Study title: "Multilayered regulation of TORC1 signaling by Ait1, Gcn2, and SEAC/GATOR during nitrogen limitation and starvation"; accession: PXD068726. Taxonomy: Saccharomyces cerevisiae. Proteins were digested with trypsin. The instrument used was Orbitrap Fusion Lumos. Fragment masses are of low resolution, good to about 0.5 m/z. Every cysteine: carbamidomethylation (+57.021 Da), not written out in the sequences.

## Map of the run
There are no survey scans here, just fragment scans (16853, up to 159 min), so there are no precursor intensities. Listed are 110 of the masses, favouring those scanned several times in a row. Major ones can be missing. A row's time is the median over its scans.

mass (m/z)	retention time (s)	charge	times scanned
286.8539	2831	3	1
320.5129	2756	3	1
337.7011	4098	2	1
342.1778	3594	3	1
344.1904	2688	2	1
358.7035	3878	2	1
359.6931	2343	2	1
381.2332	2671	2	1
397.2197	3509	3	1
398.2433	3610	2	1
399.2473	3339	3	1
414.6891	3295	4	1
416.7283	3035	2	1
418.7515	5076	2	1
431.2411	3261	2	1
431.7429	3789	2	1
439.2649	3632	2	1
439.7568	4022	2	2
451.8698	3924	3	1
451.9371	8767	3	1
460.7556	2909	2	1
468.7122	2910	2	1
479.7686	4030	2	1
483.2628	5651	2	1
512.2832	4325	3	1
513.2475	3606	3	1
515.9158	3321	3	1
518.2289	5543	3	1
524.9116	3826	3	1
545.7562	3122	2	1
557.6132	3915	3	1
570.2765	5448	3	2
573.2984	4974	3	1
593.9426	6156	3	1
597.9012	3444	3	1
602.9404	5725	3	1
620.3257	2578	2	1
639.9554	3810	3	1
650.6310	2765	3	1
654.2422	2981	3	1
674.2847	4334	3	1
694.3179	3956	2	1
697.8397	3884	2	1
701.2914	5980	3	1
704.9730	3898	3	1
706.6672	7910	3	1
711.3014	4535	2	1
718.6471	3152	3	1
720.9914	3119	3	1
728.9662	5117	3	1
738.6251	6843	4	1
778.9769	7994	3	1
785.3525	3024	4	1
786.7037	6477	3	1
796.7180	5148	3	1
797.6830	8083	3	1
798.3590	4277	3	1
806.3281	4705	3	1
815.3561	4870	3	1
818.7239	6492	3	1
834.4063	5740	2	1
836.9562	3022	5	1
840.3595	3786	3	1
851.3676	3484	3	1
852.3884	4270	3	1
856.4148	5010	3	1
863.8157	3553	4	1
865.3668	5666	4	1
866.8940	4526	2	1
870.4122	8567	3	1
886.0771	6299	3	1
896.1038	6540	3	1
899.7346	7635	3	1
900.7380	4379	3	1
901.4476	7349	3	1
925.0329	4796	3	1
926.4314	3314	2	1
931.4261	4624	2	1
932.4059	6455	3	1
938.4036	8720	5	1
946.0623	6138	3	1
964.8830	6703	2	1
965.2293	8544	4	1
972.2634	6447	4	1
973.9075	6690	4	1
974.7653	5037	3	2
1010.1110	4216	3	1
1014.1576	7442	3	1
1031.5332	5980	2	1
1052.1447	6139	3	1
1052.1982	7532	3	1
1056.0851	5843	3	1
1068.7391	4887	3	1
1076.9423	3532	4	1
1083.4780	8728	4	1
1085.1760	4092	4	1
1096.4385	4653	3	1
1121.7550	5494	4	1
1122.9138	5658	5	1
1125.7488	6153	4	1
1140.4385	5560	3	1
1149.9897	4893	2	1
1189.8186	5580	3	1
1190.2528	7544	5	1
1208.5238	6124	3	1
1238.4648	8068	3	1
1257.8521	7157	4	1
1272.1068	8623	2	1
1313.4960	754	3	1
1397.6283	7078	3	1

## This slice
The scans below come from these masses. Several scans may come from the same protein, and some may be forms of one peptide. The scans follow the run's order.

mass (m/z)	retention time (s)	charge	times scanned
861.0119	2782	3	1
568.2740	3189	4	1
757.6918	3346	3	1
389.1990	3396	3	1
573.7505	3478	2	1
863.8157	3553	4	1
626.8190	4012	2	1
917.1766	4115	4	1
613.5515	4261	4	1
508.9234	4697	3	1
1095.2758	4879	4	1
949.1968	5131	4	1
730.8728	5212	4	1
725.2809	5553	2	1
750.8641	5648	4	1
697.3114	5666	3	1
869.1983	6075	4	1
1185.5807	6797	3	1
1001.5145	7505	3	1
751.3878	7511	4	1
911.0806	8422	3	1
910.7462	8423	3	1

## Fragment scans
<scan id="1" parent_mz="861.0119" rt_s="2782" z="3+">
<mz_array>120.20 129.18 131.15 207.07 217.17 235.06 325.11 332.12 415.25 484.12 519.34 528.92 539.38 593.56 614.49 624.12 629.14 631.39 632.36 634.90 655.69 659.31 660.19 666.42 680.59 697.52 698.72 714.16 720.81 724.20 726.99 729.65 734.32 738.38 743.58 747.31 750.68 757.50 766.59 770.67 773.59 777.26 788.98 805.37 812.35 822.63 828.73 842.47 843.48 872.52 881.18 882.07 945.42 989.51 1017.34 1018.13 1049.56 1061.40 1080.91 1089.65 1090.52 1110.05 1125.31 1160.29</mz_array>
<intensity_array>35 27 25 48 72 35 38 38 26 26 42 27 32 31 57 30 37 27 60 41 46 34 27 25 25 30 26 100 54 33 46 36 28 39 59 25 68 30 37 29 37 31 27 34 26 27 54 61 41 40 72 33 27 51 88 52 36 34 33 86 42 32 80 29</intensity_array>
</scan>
Proposed peptide: FSAGSGSESHTESSRSDDEDS[+79.9663]QAK
Assignment confidence: fairly confident, 85%
From: Peroxisomal membrane protein PEX25 (PEX25, Q02969)
Peaks accounted for:
120.20: F immonium
129.18: y1-H2O
207.07: a2
235.06: b2
415.25: y4-H3PO4
659.31: y6-H3PO4 or y11²⁺
757.50: y6
788.98: b16-H2O²⁺ or b22³⁺
812.35: y23³⁺ or b23³⁺
828.73: precursor-H3PO4³⁺
872.52: y7
945.42: y17-H3PO4²⁺
1110.05: y20²⁺

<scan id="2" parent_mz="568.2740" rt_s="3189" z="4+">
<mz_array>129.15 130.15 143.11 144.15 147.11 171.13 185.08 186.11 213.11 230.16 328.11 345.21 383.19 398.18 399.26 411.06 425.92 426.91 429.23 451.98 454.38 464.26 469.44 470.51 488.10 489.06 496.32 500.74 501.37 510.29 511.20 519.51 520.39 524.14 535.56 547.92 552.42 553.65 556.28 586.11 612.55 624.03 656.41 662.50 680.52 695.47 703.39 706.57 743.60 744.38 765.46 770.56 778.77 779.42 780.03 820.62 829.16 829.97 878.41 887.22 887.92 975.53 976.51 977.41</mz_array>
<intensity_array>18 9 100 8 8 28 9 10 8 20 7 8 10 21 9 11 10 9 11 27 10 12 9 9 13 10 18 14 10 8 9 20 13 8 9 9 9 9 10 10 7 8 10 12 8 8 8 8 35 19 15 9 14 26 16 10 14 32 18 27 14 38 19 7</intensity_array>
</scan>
Proposed peptide: AVDNDTAGS[+79.9663]AGKKPLATESTEK
Assignment confidence: fairly confident, 95%
From: Increased sodium tolerance protein 2 (IST2, P38250)
Peaks accounted for:
129.15: y1-H2O
143.11: a2
147.11: y1
171.13: b2
383.19: b4-NH3 or y7²⁺
464.26: y4
535.56: b12-H3PO4²⁺
552.42: y10²⁺ or y16³⁺
680.52: y13²⁺
743.60: y15-H3PO4²⁺
765.46: y7
780.03: b16-H2O²⁺
878.41: y8 or y17²⁺
887.22: y18-H3PO4²⁺
975.53: y9
976.51: y9 iso1

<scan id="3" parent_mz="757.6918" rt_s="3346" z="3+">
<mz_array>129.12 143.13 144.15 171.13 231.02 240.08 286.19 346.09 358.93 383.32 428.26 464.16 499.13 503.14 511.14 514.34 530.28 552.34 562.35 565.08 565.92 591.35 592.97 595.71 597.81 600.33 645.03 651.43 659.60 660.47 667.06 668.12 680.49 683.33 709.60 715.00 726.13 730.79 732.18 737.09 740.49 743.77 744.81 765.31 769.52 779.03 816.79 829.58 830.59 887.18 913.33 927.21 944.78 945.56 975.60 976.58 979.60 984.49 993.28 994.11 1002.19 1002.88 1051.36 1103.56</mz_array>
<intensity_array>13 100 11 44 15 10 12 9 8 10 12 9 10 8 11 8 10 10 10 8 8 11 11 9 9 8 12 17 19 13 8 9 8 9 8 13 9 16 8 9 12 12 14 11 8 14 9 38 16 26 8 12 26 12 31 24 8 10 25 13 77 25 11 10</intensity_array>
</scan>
Relative to scan 2, this peptide measures about 0.99 Da heavier. Shared peaks include scan 2's b2, y4, y7, y9 and y13²⁺.
Proposed peptide: AVDN[+0.9840]DTAGS[+79.9663]AGKKPLATESTEK
Assignment confidence: fairly confident, 90%
From: Increased sodium tolerance protein 2 (IST2, P38250)
Peaks accounted for:
129.12: y1-H2O
143.13: a2
171.13: b2
286.19: b3
383.32: y7²⁺ or b4-H2O
464.16: y4
499.13: b5-NH3
552.34: y10²⁺ or y16³⁺
645.03: y12²⁺
680.49: y13²⁺
715.00: y14-H3PO4²⁺
740.49: b16-H3PO4²⁺
765.31: y7
779.03: y16-H3PO4²⁺
829.58: y17-H3PO4²⁺
887.18: y18-H3PO4²⁺
975.60: y9
976.58: y9 iso1
1002.19: y20-H3PO4²⁺
1103.56: y10

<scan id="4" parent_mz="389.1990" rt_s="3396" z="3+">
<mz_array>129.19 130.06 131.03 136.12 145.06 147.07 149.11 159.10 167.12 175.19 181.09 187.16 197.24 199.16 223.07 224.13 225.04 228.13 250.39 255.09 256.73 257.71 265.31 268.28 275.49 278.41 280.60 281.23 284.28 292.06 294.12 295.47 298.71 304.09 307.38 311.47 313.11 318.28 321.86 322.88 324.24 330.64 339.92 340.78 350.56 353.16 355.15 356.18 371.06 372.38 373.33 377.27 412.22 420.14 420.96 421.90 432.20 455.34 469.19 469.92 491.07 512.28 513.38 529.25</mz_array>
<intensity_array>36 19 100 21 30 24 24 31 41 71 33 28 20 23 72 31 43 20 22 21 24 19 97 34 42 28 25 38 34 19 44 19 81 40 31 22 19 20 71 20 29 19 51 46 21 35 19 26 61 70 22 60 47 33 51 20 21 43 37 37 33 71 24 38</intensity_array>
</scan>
Proposed peptide: SAS[+79.9663]PTLPTRR
Assignment confidence: fairly confident, 95%
From: DNA damage-binding protein CMR1 (CMR1, Q12510)
Peaks accounted for:
131.03: a2
159.10: b2
175.19: y1
228.13: b3-H3PO4
321.86: y5²⁺
372.38: y6²⁺
420.96: y7²⁺
432.20: y3
529.25: y4

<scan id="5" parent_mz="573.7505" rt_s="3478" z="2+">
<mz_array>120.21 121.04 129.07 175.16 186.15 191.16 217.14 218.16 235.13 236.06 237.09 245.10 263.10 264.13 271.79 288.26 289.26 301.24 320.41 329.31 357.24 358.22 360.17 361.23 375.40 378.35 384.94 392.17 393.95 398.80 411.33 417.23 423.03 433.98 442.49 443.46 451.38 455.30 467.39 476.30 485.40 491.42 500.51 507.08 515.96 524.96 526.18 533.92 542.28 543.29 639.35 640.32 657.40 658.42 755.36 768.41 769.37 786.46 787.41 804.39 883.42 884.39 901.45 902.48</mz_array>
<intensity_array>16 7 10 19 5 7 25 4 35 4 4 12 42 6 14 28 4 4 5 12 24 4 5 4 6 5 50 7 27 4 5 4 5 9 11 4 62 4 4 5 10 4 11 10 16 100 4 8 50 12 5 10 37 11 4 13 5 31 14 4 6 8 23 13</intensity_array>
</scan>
Proposed peptide: FDEDGKS[+79.9663]IR
Assignment confidence: confident, 99%
From: Increased sodium tolerance protein 2 (IST2, P38250)
Peaks accounted for:
175.16: y1
235.13: a2
245.10: b2-H2O
263.10: b2
271.79: y5-H3PO4²⁺
288.26: y2
329.31: y6-H3PO4²⁺
357.24: y3-H3PO4
358.22: y3-H3PO4 iso1
378.35: y6²⁺
392.17: b3
393.95: y7-H3PO4²⁺
451.38: y8-H3PO4²⁺
455.30: y3
485.40: y4-H3PO4
500.51: y8²⁺
507.08: b4
524.96: precursor-H3PO4²⁺
542.28: y5-H3PO4
543.29: y5-H3PO4 iso1
640.32: y5
657.40: y6-H3PO4
658.42: y6-H3PO4 iso1
755.36: y6
786.46: y7-H3PO4
787.41: y7-H3PO4 iso1
884.39: y7
901.45: y8-H3PO4
902.48: y8-H3PO4 iso1

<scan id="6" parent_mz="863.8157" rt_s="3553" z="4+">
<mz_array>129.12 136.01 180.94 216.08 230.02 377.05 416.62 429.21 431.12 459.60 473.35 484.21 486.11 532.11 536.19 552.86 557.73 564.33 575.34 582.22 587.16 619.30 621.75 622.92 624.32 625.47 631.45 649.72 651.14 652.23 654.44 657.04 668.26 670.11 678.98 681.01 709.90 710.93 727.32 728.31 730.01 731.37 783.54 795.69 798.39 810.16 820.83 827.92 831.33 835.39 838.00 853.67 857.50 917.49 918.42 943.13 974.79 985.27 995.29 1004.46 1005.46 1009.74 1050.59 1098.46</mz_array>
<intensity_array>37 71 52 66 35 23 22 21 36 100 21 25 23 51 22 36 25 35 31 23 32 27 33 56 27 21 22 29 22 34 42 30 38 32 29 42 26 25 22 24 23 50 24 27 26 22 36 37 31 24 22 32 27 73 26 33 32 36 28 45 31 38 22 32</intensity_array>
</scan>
Proposed peptide: SQADDEEGDGDRESDSDDDS[+79.9663]YS[+79.9663]PSNKNETK
Assignment confidence: doubtful, 25%
Runners-up: SQADDEEGDGDRESDS[+79.9663]DDDSYS[+79.9663]PSNKNETK, doubtful, 15%; SQADDEEGDGDRES[+79.9663]DSDDDSYS[+79.9663]PSNKNETK, doubtful, 15%; SQADDEEGDGDRESDS[+79.9663]DDDS[+79.9663]YSPSNKNETK, doubtful, 5%
From: Sister chromatid cohesion protein PDS5 (PDS5, Q04264), if the peptide is right
Peaks accounted for, assuming the first:
129.12: y1-H2O
136.01: Y immonium
216.08: b2
377.05: y3
473.35: y4-H2O
619.30: y5
624.32: y10²⁺
917.49: y8
918.42: y8 iso1
1004.46: b10
1005.46: b10 iso1

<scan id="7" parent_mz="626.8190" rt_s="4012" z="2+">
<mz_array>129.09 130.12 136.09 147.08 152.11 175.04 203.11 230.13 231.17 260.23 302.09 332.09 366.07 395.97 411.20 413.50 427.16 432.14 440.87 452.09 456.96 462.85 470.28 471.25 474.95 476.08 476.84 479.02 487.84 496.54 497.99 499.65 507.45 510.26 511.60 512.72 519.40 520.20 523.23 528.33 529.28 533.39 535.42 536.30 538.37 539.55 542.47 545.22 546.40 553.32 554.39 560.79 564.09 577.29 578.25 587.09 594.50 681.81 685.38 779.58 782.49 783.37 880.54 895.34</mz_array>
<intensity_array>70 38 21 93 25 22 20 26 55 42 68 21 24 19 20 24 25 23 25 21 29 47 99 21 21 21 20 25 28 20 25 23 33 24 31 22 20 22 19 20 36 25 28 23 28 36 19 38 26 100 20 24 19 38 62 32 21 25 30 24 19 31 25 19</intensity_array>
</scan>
Proposed peptide: DDAATKT[+79.9663]PLIK
Assignment confidence: fairly confident, 95%
From: Increased sodium tolerance protein 2 (IST2, P38250)
Peaks accounted for:
129.09: y1-H2O
147.08: y1
203.11: a2
231.17: b2
260.23: y2
302.09: b3
440.87: y7²⁺ or b8²⁺
462.85: y9-H3PO4²⁺
470.28: y4
471.25: y4 iso1
553.32: y5-H3PO4
554.39: y5-H3PO4 iso1
578.25: precursor-H3PO4²⁺
685.38: b7-H3PO4
779.58: y6
782.49: y7-H3PO4 or b8-H3PO4
783.37: b7
880.54: y7
895.34: b9-H3PO4

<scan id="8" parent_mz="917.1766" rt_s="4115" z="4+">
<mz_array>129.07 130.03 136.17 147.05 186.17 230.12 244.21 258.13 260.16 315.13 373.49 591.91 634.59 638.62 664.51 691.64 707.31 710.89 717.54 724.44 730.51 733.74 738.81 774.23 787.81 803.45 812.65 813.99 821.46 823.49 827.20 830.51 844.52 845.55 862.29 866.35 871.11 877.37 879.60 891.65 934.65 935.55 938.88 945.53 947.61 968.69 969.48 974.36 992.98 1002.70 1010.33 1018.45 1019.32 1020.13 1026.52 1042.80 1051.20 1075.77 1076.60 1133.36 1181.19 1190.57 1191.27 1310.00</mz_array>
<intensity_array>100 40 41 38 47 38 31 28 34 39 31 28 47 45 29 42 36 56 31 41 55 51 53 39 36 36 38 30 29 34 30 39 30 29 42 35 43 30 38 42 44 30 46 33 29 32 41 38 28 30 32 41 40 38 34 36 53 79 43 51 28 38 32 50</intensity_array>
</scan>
Proposed peptide: GKETAQDNSQENDNVS[+79.9663]NEGTRLHDNQQTTILK isolated at M+1
Assignment confidence: leaning, 80%
Runners-up: GKETAQDNS[+79.9663]QENDNVSNEGTRLHDNQQTTILK isolated at M+1, doubtful, 10%
From: Uncharacterized protein YML020W (YML020W, Q03722)
Peaks accounted for, assuming the first:
129.07: y1-H2O
147.05: y1
186.17: b2
244.21: b5²⁺
260.16: y2
315.13: b3
373.49: y3
730.51: b7
844.52: b8
877.37: y15²⁺
934.65: y16²⁺
945.53: y8
947.61: b17-H2O²⁺
1018.45: y17²⁺ or y18-H3PO4²⁺

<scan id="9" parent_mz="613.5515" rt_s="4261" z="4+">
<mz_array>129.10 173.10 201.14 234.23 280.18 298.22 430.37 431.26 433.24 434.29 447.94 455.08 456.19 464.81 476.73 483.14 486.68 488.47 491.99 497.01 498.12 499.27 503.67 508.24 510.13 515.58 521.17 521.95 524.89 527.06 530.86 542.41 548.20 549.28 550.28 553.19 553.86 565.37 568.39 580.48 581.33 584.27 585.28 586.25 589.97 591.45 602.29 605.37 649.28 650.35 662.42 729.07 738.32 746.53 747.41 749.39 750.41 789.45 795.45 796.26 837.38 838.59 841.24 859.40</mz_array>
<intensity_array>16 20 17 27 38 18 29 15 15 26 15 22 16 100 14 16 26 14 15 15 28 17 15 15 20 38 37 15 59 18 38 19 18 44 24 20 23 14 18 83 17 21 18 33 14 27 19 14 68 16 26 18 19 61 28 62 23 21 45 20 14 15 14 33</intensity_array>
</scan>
Proposed peptide: RGQLEEQHRS[+79.9663]SSNLSLDSLSK
Assignment confidence: leaning, 65%
Runners-up: RGQLEEQHRSS[+79.9663]SNLSLDSLSK, doubtful, 25%; RGQLEEQHRSSS[+79.9663]NLSLDSLSK, doubtful, 10%
From: RNA-binding protein PIN4 (PIN4, P34217)
Peaks accounted for, assuming the first:
129.10: a1 or y1-H2O
234.23: y2
434.29: y4
530.86: b13³⁺
549.28: y5
580.48: y15³⁺
584.27: b5
662.42: y6
738.32: b12²⁺
746.53: b13-H3PO4²⁺
749.39: y7
750.41: y7 iso1
795.45: b13²⁺

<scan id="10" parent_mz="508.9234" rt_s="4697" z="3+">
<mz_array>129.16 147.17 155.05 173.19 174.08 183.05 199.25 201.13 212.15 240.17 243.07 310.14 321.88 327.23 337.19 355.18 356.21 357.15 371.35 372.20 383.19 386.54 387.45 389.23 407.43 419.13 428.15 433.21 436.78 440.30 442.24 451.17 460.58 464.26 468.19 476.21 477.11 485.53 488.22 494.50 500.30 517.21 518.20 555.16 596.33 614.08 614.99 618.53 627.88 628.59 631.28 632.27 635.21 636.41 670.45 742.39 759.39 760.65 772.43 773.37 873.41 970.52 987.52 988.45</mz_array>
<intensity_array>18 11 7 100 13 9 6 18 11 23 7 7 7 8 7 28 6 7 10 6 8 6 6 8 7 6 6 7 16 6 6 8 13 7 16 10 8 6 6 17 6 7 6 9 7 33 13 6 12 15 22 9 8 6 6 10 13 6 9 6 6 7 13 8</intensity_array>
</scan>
Proposed peptide: SLS[+79.9663]GLDLQNQNKK
Assignment confidence: fairly confident, 90%
Runners-up: S[+79.9663]LSGLDLQNQNKK, doubtful, 5%
From: RNA-binding protein PIN4 (PIN4, P34217)
Peaks accounted for, assuming the first:
147.17: y1
173.19: a2
183.05: b2-H2O
201.13: b2
389.23: y3
436.78: y7²⁺
440.30: b5-H3PO4
476.21: precursor-H3PO4³⁺
494.50: y8²⁺
500.30: y4-NH3
614.08: y11-H3PO4²⁺
631.28: y5
632.27: y5 iso1
635.21: b6-H2O
670.45: y12-H3PO4²⁺
742.39: y6-NH3
759.39: y6
970.52: y8-NH3
987.52: y8
988.45: y8 iso1

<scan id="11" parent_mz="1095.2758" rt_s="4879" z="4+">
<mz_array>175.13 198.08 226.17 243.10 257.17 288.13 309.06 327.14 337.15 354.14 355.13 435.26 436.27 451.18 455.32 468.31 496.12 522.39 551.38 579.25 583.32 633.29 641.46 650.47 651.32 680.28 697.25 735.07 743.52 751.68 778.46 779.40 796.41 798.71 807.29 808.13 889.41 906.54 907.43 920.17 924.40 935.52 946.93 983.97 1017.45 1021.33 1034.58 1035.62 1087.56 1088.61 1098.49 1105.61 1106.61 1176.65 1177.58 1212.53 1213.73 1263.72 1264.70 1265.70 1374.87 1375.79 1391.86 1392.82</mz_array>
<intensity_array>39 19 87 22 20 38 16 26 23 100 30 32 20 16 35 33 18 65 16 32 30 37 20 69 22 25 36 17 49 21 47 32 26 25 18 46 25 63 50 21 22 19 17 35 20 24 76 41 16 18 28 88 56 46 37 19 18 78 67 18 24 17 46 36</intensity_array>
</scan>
Proposed peptide: MNIHHSSQYNSADQPQQPQPQTQQNVQSAAQQQQSFLR
Assignment confidence: confident, 99%
From: RNA-binding protein PIN4 (PIN4, P34217)
Peaks accounted for:
175.13: y1
288.13: y2
435.26: y3
468.31: b8²⁺ or a4
496.12: b4
522.39: y4
633.29: b5
650.47: y5
651.32: y5 iso1
743.52: b13²⁺
778.46: y6
807.29: b14²⁺ or b7
889.41: y7-NH3
906.54: y7
920.17: b16²⁺
935.52: b8
983.97: b17²⁺
1034.58: y8
1035.62: y8 iso1
1087.56: y9-H2O or b19-H2O²⁺
1088.61: y9-NH3
1098.49: b9
1105.61: y9
1106.61: y9 iso1
1176.65: y10
1177.58: y10 iso1
1212.53: b10
1263.72: y11
1264.70: y11 iso1
1391.86: y12
1392.82: y12 iso1

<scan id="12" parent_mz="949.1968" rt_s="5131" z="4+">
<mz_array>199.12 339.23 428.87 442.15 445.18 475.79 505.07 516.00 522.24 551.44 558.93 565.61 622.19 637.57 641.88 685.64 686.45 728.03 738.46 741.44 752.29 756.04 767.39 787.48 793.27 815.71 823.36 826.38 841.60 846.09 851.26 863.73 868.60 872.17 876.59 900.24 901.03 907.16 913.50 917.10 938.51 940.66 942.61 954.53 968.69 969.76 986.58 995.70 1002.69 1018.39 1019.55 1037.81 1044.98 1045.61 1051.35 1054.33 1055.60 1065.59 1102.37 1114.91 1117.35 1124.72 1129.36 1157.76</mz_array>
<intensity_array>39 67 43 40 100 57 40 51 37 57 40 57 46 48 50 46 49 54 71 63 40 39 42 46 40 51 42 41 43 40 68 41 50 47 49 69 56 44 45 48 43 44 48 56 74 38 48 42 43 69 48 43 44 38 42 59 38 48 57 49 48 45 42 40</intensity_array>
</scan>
Proposed peptide: no confident match

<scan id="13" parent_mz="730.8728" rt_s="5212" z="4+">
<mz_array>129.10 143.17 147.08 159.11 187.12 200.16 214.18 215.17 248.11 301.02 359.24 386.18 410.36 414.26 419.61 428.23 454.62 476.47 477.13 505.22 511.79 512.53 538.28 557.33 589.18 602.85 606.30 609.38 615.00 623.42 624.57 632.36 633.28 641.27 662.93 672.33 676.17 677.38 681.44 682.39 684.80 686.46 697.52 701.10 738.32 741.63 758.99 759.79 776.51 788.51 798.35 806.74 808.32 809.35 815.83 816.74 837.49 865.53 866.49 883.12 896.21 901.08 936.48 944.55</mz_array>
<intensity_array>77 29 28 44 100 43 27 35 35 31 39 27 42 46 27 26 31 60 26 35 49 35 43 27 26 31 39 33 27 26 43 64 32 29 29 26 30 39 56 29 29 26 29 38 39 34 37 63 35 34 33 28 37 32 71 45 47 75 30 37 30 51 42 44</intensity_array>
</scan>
Proposed peptide: DANIKPVVNAAVNDNQSKVS[+79.9663]VATEQTK
Assignment confidence: leaning, 75%
Runners-up: DANIKPVVNAAVNDNQS[+79.9663]KVSVATEQTK, doubtful, 25%
From: Increased sodium tolerance protein 2 (IST2, P38250)
Peaks accounted for, assuming the first:
129.10: y1-H2O
147.08: y1
159.11: a2
187.12: b2
248.11: y2
386.18: a4
414.26: b4
476.47: b9²⁺
505.22: y4
511.79: b10²⁺
606.30: y5
677.38: y6
776.51: y7
808.32: y14²⁺
837.49: b8
944.55: y9-H3PO4

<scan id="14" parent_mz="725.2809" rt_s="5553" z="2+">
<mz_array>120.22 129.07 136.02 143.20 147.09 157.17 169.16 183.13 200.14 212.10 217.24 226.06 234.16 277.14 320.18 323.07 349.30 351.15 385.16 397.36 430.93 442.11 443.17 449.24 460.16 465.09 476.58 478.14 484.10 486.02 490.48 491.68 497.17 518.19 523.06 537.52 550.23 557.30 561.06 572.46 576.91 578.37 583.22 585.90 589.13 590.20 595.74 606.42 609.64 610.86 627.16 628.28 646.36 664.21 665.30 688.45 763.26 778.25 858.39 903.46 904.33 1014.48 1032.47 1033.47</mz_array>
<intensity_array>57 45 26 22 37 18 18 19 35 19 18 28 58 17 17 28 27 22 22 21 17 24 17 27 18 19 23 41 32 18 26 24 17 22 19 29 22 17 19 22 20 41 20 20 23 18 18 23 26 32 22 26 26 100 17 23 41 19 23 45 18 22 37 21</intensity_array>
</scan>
Proposed peptide: DGFES[+79.9663]AVGEEDSK
Assignment confidence: confident, 99%
From: RNA-binding protein SRO9 (SRO9, P25567)
Peaks accounted for:
120.22: F immonium
129.07: y1-H2O
147.09: y1
234.16: y2
320.18: b3
349.30: y3
449.24: b4
460.16: y4-H2O
478.14: y4
518.19: b5-H3PO4
589.13: b6-H3PO4 or y5-H2O
664.21: y6
665.30: y6 iso1
763.26: y7
903.46: y9-H3PO4
904.33: y9-H3PO4 iso1
1032.47: y10-H3PO4
1033.47: y10-H3PO4 iso1

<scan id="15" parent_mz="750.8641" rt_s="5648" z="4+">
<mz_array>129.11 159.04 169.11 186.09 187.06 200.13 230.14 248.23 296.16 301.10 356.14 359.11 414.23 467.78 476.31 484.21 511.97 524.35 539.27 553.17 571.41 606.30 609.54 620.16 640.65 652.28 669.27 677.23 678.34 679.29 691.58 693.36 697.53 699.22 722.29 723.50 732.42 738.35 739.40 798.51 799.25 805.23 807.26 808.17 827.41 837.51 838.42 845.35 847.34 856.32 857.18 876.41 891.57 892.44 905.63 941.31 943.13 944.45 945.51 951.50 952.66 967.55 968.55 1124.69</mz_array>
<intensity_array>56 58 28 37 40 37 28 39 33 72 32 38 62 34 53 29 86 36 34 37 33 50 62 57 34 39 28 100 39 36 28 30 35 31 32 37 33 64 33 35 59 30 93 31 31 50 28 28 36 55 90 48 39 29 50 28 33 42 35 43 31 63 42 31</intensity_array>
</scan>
Proposed peptide: DANIKPVVNAAVNDNQS[+79.9663]KVS[+79.9663]VATEQTK
Assignment confidence: confident, 98%
From: Increased sodium tolerance protein 2 (IST2, P38250)
Peaks accounted for:
129.11: y1-H2O
159.04: a2
169.11: b2-H2O
187.06: b2
230.14: y2-H2O
248.23: y2
301.10: b3
414.23: b4
476.31: b9²⁺
511.97: b10²⁺
606.30: y5
669.27: y11²⁺
677.23: y6
678.34: y6 iso1
738.35: b7
739.40: b7 iso1
837.51: b8
838.42: b8 iso1
845.35: y8-H3PO4
941.31: y17-H3PO4²⁺
944.45: y9-H3PO4
951.50: b9
952.66: b9 iso1

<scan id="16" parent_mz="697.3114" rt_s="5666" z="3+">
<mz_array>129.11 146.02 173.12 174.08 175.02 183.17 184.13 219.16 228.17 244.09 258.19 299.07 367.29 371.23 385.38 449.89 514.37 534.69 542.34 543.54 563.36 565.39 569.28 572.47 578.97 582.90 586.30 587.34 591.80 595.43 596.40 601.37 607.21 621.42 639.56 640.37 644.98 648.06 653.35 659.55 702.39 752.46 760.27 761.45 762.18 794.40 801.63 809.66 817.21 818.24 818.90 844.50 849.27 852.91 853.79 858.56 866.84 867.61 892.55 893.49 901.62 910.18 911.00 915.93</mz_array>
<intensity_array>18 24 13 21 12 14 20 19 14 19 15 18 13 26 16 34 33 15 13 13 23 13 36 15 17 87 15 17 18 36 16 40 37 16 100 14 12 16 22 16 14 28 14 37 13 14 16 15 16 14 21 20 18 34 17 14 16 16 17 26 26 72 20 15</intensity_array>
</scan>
Proposed peptide: [+42.0106]-MNS[+79.9663]NEDIHEERIEVPR
Assignment confidence: confident, 99%
From: Probable GTPase-activating protein GYL1 (GYL1, Q04322)
Peaks accounted for:
146.02: a1
174.08: b1
371.23: y3
385.38: y6²⁺
449.89: y7²⁺
514.37: y8²⁺
569.28: b4
582.90: y9²⁺
607.21: b14³⁺ or y15-H3PO4³⁺
639.56: y10²⁺ or b15³⁺
752.46: y6-NH3 or y12-H2O²⁺
761.45: y12²⁺
852.91: y14-H3PO4²⁺
910.18: b14²⁺ or y15-H3PO4²⁺

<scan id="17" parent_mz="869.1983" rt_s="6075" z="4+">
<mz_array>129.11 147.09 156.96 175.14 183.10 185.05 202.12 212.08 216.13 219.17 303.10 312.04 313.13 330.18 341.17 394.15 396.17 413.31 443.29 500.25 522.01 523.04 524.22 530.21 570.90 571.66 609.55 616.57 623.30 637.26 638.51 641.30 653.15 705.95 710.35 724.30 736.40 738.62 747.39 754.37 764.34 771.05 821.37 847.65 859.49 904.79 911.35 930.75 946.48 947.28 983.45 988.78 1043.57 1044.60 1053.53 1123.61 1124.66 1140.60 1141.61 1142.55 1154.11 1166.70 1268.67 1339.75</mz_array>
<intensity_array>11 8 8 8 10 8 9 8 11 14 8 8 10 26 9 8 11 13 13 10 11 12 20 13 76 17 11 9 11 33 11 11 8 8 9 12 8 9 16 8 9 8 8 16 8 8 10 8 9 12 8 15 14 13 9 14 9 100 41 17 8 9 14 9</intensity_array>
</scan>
Proposed peptide: NSQISPPNSQIPINSQTLSQAQPPAQSQTQQR
Assignment confidence: confident, 99%
From: RNA-binding protein PIN4 (PIN4, P34217)
Peaks accounted for:
175.14: y1
185.05: b2-NH3
202.12: b2
216.13: y3²⁺
303.10: y2
312.04: b3-H2O
313.13: b3-NH3
330.18: b3
413.31: y3-H2O
443.29: b4
530.21: b5
570.90: y10²⁺
724.30: b7
747.39: y6
821.37: b8-NH3
946.48: y8
983.45: y18-H2O²⁺
1043.57: y9
1053.53: b10
1123.61: y10-NH3
1124.66: y10-NH3 iso1
1140.60: y10
1141.61: y10 iso1
1166.70: b11
1268.67: y11
1339.75: y12

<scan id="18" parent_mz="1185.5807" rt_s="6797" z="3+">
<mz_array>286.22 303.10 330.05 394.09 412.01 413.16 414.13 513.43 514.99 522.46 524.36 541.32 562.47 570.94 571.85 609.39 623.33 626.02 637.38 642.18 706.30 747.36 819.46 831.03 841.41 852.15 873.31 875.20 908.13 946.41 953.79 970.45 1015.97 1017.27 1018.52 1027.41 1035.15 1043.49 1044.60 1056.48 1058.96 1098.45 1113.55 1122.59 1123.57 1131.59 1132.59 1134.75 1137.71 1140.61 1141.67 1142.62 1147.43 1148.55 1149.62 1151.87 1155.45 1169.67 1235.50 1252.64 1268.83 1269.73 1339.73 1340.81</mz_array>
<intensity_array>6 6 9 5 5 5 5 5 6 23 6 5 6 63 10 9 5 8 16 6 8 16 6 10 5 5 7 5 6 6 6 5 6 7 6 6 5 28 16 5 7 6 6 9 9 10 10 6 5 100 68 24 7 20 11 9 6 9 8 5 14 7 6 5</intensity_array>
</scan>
Proposed peptide: NSQIS[+79.9663]PPNSQIPINSQTLSQAQPPAQSQTQQR isolated at M+1
Assignment confidence: doubtful, 35%
Runners-up: NSQISPPNSQIPINSQTLS[+79.9663]QAQPPAQSQTQQR isolated at M+1, doubtful, 20%; NSQISPPNSQIPINSQT[+79.9663]LSQAQPPAQSQTQQR isolated at M+1, doubtful, 10%; NSQISPPNSQIPINS[+79.9663]QTLSQAQPPAQSQTQQR isolated at M+1, doubtful, 5%
From: RNA-binding protein PIN4 (PIN4, P34217), if the peptide is right
Peaks accounted for, assuming the first:
286.22: y2-NH3
303.10: y2
330.05: b3
522.46: y9²⁺
570.94: y10²⁺
609.39: b6-H3PO4
706.30: b7-H3PO4
747.36: y6
946.41: y8
1043.49: y9
1044.60: y9 iso1
1058.96: b20-H3PO4²⁺
1122.59: y10-H2O
1123.57: y10-NH3
1140.61: y10
1141.67: y10 iso1
1148.55: b11-H3PO4
1149.62: b11-H3PO4 iso1
1339.73: y12
1340.81: y12 iso1

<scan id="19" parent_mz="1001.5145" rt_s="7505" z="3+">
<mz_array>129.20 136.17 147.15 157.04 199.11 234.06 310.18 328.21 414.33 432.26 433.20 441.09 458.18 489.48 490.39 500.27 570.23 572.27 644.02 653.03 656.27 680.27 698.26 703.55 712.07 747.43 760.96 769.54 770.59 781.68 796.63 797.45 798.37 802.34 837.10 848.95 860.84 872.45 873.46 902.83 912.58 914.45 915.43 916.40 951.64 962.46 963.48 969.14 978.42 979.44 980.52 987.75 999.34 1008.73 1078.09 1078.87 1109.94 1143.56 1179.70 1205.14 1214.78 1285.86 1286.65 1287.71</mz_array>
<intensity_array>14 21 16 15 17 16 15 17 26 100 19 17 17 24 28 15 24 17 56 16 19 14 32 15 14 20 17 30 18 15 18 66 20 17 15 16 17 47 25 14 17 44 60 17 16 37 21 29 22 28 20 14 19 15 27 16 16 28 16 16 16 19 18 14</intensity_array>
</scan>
Proposed peptide: RNSLVKVPT[+79.9663]VGS[+79.9663]YGVAGATLPETIPTSK
Assignment confidence: tentative, 45%
Runners-up: RNSLVKVPT[+79.9663]VGSY[+79.9663]GVAGATLPETIPTSK, doubtful, 30%; RNSLVKVPTVGS[+79.9663]Y[+79.9663]GVAGATLPETIPTSK, doubtful, 15%
From: Increased sodium tolerance protein 2 (IST2, P38250)
Peaks accounted for, assuming the first:
129.20: a1 or y1-H2O
147.15: y1
234.06: y2
432.26: y4
433.20: y4 iso1
489.48: b9-H3PO4²⁺
570.23: b5
698.26: b6
760.96: b14-H3PO4²⁺
797.45: b7
798.37: b7 iso1
872.45: y8
873.46: y8 iso1
914.45: b17-H2O²⁺ or y18²⁺
969.14: precursor-H3PO4³⁺
1214.78: y12
1285.86: b25-H3PO4²⁺ or y13

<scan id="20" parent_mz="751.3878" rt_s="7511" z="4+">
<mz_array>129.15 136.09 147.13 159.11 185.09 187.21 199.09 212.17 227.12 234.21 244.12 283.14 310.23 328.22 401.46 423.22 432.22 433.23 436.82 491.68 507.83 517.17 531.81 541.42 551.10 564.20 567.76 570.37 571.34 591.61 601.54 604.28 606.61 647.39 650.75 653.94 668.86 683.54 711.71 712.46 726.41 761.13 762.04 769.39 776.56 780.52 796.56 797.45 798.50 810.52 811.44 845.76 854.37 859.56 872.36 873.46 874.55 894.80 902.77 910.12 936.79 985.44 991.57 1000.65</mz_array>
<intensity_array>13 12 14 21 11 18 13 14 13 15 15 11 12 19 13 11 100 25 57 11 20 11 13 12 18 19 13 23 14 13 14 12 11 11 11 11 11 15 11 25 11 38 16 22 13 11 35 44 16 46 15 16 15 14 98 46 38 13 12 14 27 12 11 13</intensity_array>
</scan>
Proposed peptide: RNSLVKVPT[+79.9663]VGS[+79.9663]YGVAGATLPETIPTSK
Assignment confidence: leaning, 70%
Runners-up: RNSLVKVPT[+79.9663]VGSY[+79.9663]GVAGATLPETIPTSK, doubtful, 15%; RNSLVKVPTVGS[+79.9663]Y[+79.9663]GVAGATLPETIPTSK, doubtful, 10%
From: Increased sodium tolerance protein 2 (IST2, P38250)
Peaks accounted for, assuming the first:
129.15: a1 or y1-H2O
136.09: Y immonium
147.13: y1
234.21: y2
432.22: y4
433.23: y4 iso1
436.82: y8²⁺
570.37: b5
761.13: b14-H3PO4²⁺
797.45: b7
798.50: b7 iso1
859.56: b15²⁺
872.36: y8
873.46: y8 iso1
910.12: b18-H3PO4²⁺
985.44: y9

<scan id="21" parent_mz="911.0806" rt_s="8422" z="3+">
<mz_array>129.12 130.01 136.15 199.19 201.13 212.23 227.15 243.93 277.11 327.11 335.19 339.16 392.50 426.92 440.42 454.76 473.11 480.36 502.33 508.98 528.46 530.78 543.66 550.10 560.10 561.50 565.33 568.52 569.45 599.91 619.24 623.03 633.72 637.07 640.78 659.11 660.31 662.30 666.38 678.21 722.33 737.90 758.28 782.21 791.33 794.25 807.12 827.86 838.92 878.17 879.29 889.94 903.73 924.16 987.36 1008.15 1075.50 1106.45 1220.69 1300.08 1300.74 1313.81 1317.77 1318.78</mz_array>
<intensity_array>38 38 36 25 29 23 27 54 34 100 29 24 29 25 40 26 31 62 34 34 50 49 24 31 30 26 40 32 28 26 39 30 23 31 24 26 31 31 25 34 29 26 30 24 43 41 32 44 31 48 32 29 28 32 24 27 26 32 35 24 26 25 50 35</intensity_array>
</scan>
Proposed peptide: DQTDASS[+79.9663]ASNNELPNDLSIITETSK isolated at M+1
Assignment confidence: doubtful, 35%
Runners-up: DQTDAS[+79.9663]SASNNELPNDLSIITETSK isolated at M+1, doubtful, 25%; DQTDASSAS[+79.9663]NNELPNDLSIITETSK isolated at M+1, doubtful, 25%; DQT[+79.9663]DASSASNNELPNDLSIITETSK isolated at M+1, doubtful, 10%
From: Recyclin-1 (RCY1, P39531)
Peaks accounted for, assuming the first:
243.93: b2
335.19: y3
565.33: y5
659.11: y12²⁺
678.21: y6
758.28: b8-H3PO4
791.33: y7
878.17: precursor-H3PO4³⁺
1008.15: y19-H3PO4²⁺
1106.45: y10
1220.69: y11
1317.77: y12
1318.78: y12 iso1

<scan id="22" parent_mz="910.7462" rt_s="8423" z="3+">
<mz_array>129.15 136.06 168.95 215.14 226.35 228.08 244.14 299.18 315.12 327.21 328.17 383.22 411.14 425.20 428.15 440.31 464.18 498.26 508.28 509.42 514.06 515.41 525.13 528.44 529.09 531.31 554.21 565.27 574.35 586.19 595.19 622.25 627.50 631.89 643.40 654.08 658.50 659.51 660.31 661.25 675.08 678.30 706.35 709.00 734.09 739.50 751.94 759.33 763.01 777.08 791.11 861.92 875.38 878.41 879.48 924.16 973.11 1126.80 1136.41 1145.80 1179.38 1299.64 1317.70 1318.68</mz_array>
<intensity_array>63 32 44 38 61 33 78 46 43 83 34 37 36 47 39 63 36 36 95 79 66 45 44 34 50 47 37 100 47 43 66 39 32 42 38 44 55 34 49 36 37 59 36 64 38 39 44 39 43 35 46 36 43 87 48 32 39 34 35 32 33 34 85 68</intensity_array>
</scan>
Proposed peptide: DQTDASSAS[+79.9663]NNELPNDLSIITETSK
Assignment confidence: doubtful, 30%
Runners-up: DQTDAS[+79.9663]SASNNELPNDLSIITETSK, doubtful, 30%; DQTDASS[+79.9663]ASNNELPNDLSIITETSK, doubtful, 25%
From: Recyclin-1 (RCY1, P39531)
Peaks accounted for, assuming the first:
244.14: b2
464.18: y4
531.31: b5
565.27: y5
658.50: b13-H3PO4²⁺
678.30: y6
1136.41: y21²⁺
1317.70: y12
1318.68: y12 iso1

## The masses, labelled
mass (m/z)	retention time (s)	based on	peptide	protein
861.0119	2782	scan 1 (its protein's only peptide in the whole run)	FSAGSGSESHTESSRSDDEDS[+79.9663]QAK	PEX25 (rests on one peptide)
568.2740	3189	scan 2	AVDNDTAGS[+79.9663]AGKKPLATESTEK	IST2
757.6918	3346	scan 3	AVDN[+0.9840]DTAGS[+79.9663]AGKKPLATESTEK	IST2
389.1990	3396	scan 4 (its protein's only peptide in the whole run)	SAS[+79.9663]PTLPTRR	CMR1 (rests on one peptide)
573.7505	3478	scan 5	FDEDGKS[+79.9663]IR	IST2
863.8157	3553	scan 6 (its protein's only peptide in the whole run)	SQADDEEGDGDRESDSDDDS[+79.9663]YS[+79.9663]PSNKNETK (only a guess)	PDS5, if the peptide is right (rests on one peptide)
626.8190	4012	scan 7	DDAATKT[+79.9663]PLIK	IST2
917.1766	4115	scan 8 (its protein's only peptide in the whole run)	GKETAQDNSQENDNVS[+79.9663]NEGTRLHDNQQTTILK isolated at M+1 (site uncertain)	YML020W (rests on one peptide)
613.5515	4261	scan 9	RGQLEEQHRS[+79.9663]SSNLSLDSLSK (site uncertain)	PIN4
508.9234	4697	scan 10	SLS[+79.9663]GLDLQNQNKK (site uncertain)	PIN4
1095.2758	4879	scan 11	MNIHHSSQYNSADQPQQPQPQTQQNVQSAAQQQQSFLR	PIN4
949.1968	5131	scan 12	unassigned	-
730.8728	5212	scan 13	DANIKPVVNAAVNDNQSKVS[+79.9663]VATEQTK (site uncertain)	IST2
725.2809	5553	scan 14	DGFES[+79.9663]AVGEEDSK	SRO9
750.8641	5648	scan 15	DANIKPVVNAAVNDNQS[+79.9663]KVS[+79.9663]VATEQTK	IST2
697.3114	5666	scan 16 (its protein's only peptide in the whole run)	[+42.0106]-MNS[+79.9663]NEDIHEERIEVPR	GYL1 (rests on one peptide)
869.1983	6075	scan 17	NSQISPPNSQIPINSQTLSQAQPPAQSQTQQR	PIN4
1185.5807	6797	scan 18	NSQIS[+79.9663]PPNSQIPINSQTLSQAQPPAQSQTQQR isolated at M+1 (only a guess)	PIN4, if the peptide is right
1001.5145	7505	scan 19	RNSLVKVPT[+79.9663]VGS[+79.9663]YGVAGATLPETIPTSK (site uncertain)	IST2
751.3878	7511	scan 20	RNSLVKVPT[+79.9663]VGS[+79.9663]YGVAGATLPETIPTSK (site uncertain)	IST2
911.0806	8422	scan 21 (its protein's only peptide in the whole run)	DQTDASS[+79.9663]ASNNELPNDLSIITETSK isolated at M+1 (site uncertain)	RCY1 (rests on one peptide)
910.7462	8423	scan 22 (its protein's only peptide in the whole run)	DQTDASSAS[+79.9663]NNELPNDLSIITETSK (site uncertain)	RCY1 (rests on one peptide)

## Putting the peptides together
- Scans 2, 3, 5, 7, 13, 15, 19 and 20: 5 peptides of Increased sodium tolerance protein 2 (IST2, P38250). These scans cover residues 696-745, 751-759 and 817-854 of its 946 residues.
- Scans 9, 10, 11 and 17: 4 peptides of RNA-binding protein PIN4 (PIN4, P34217). These scans cover residues 180-200, 469-506, 537-568 and 653-665 of its 668 residues. Scan 18 may belong here too.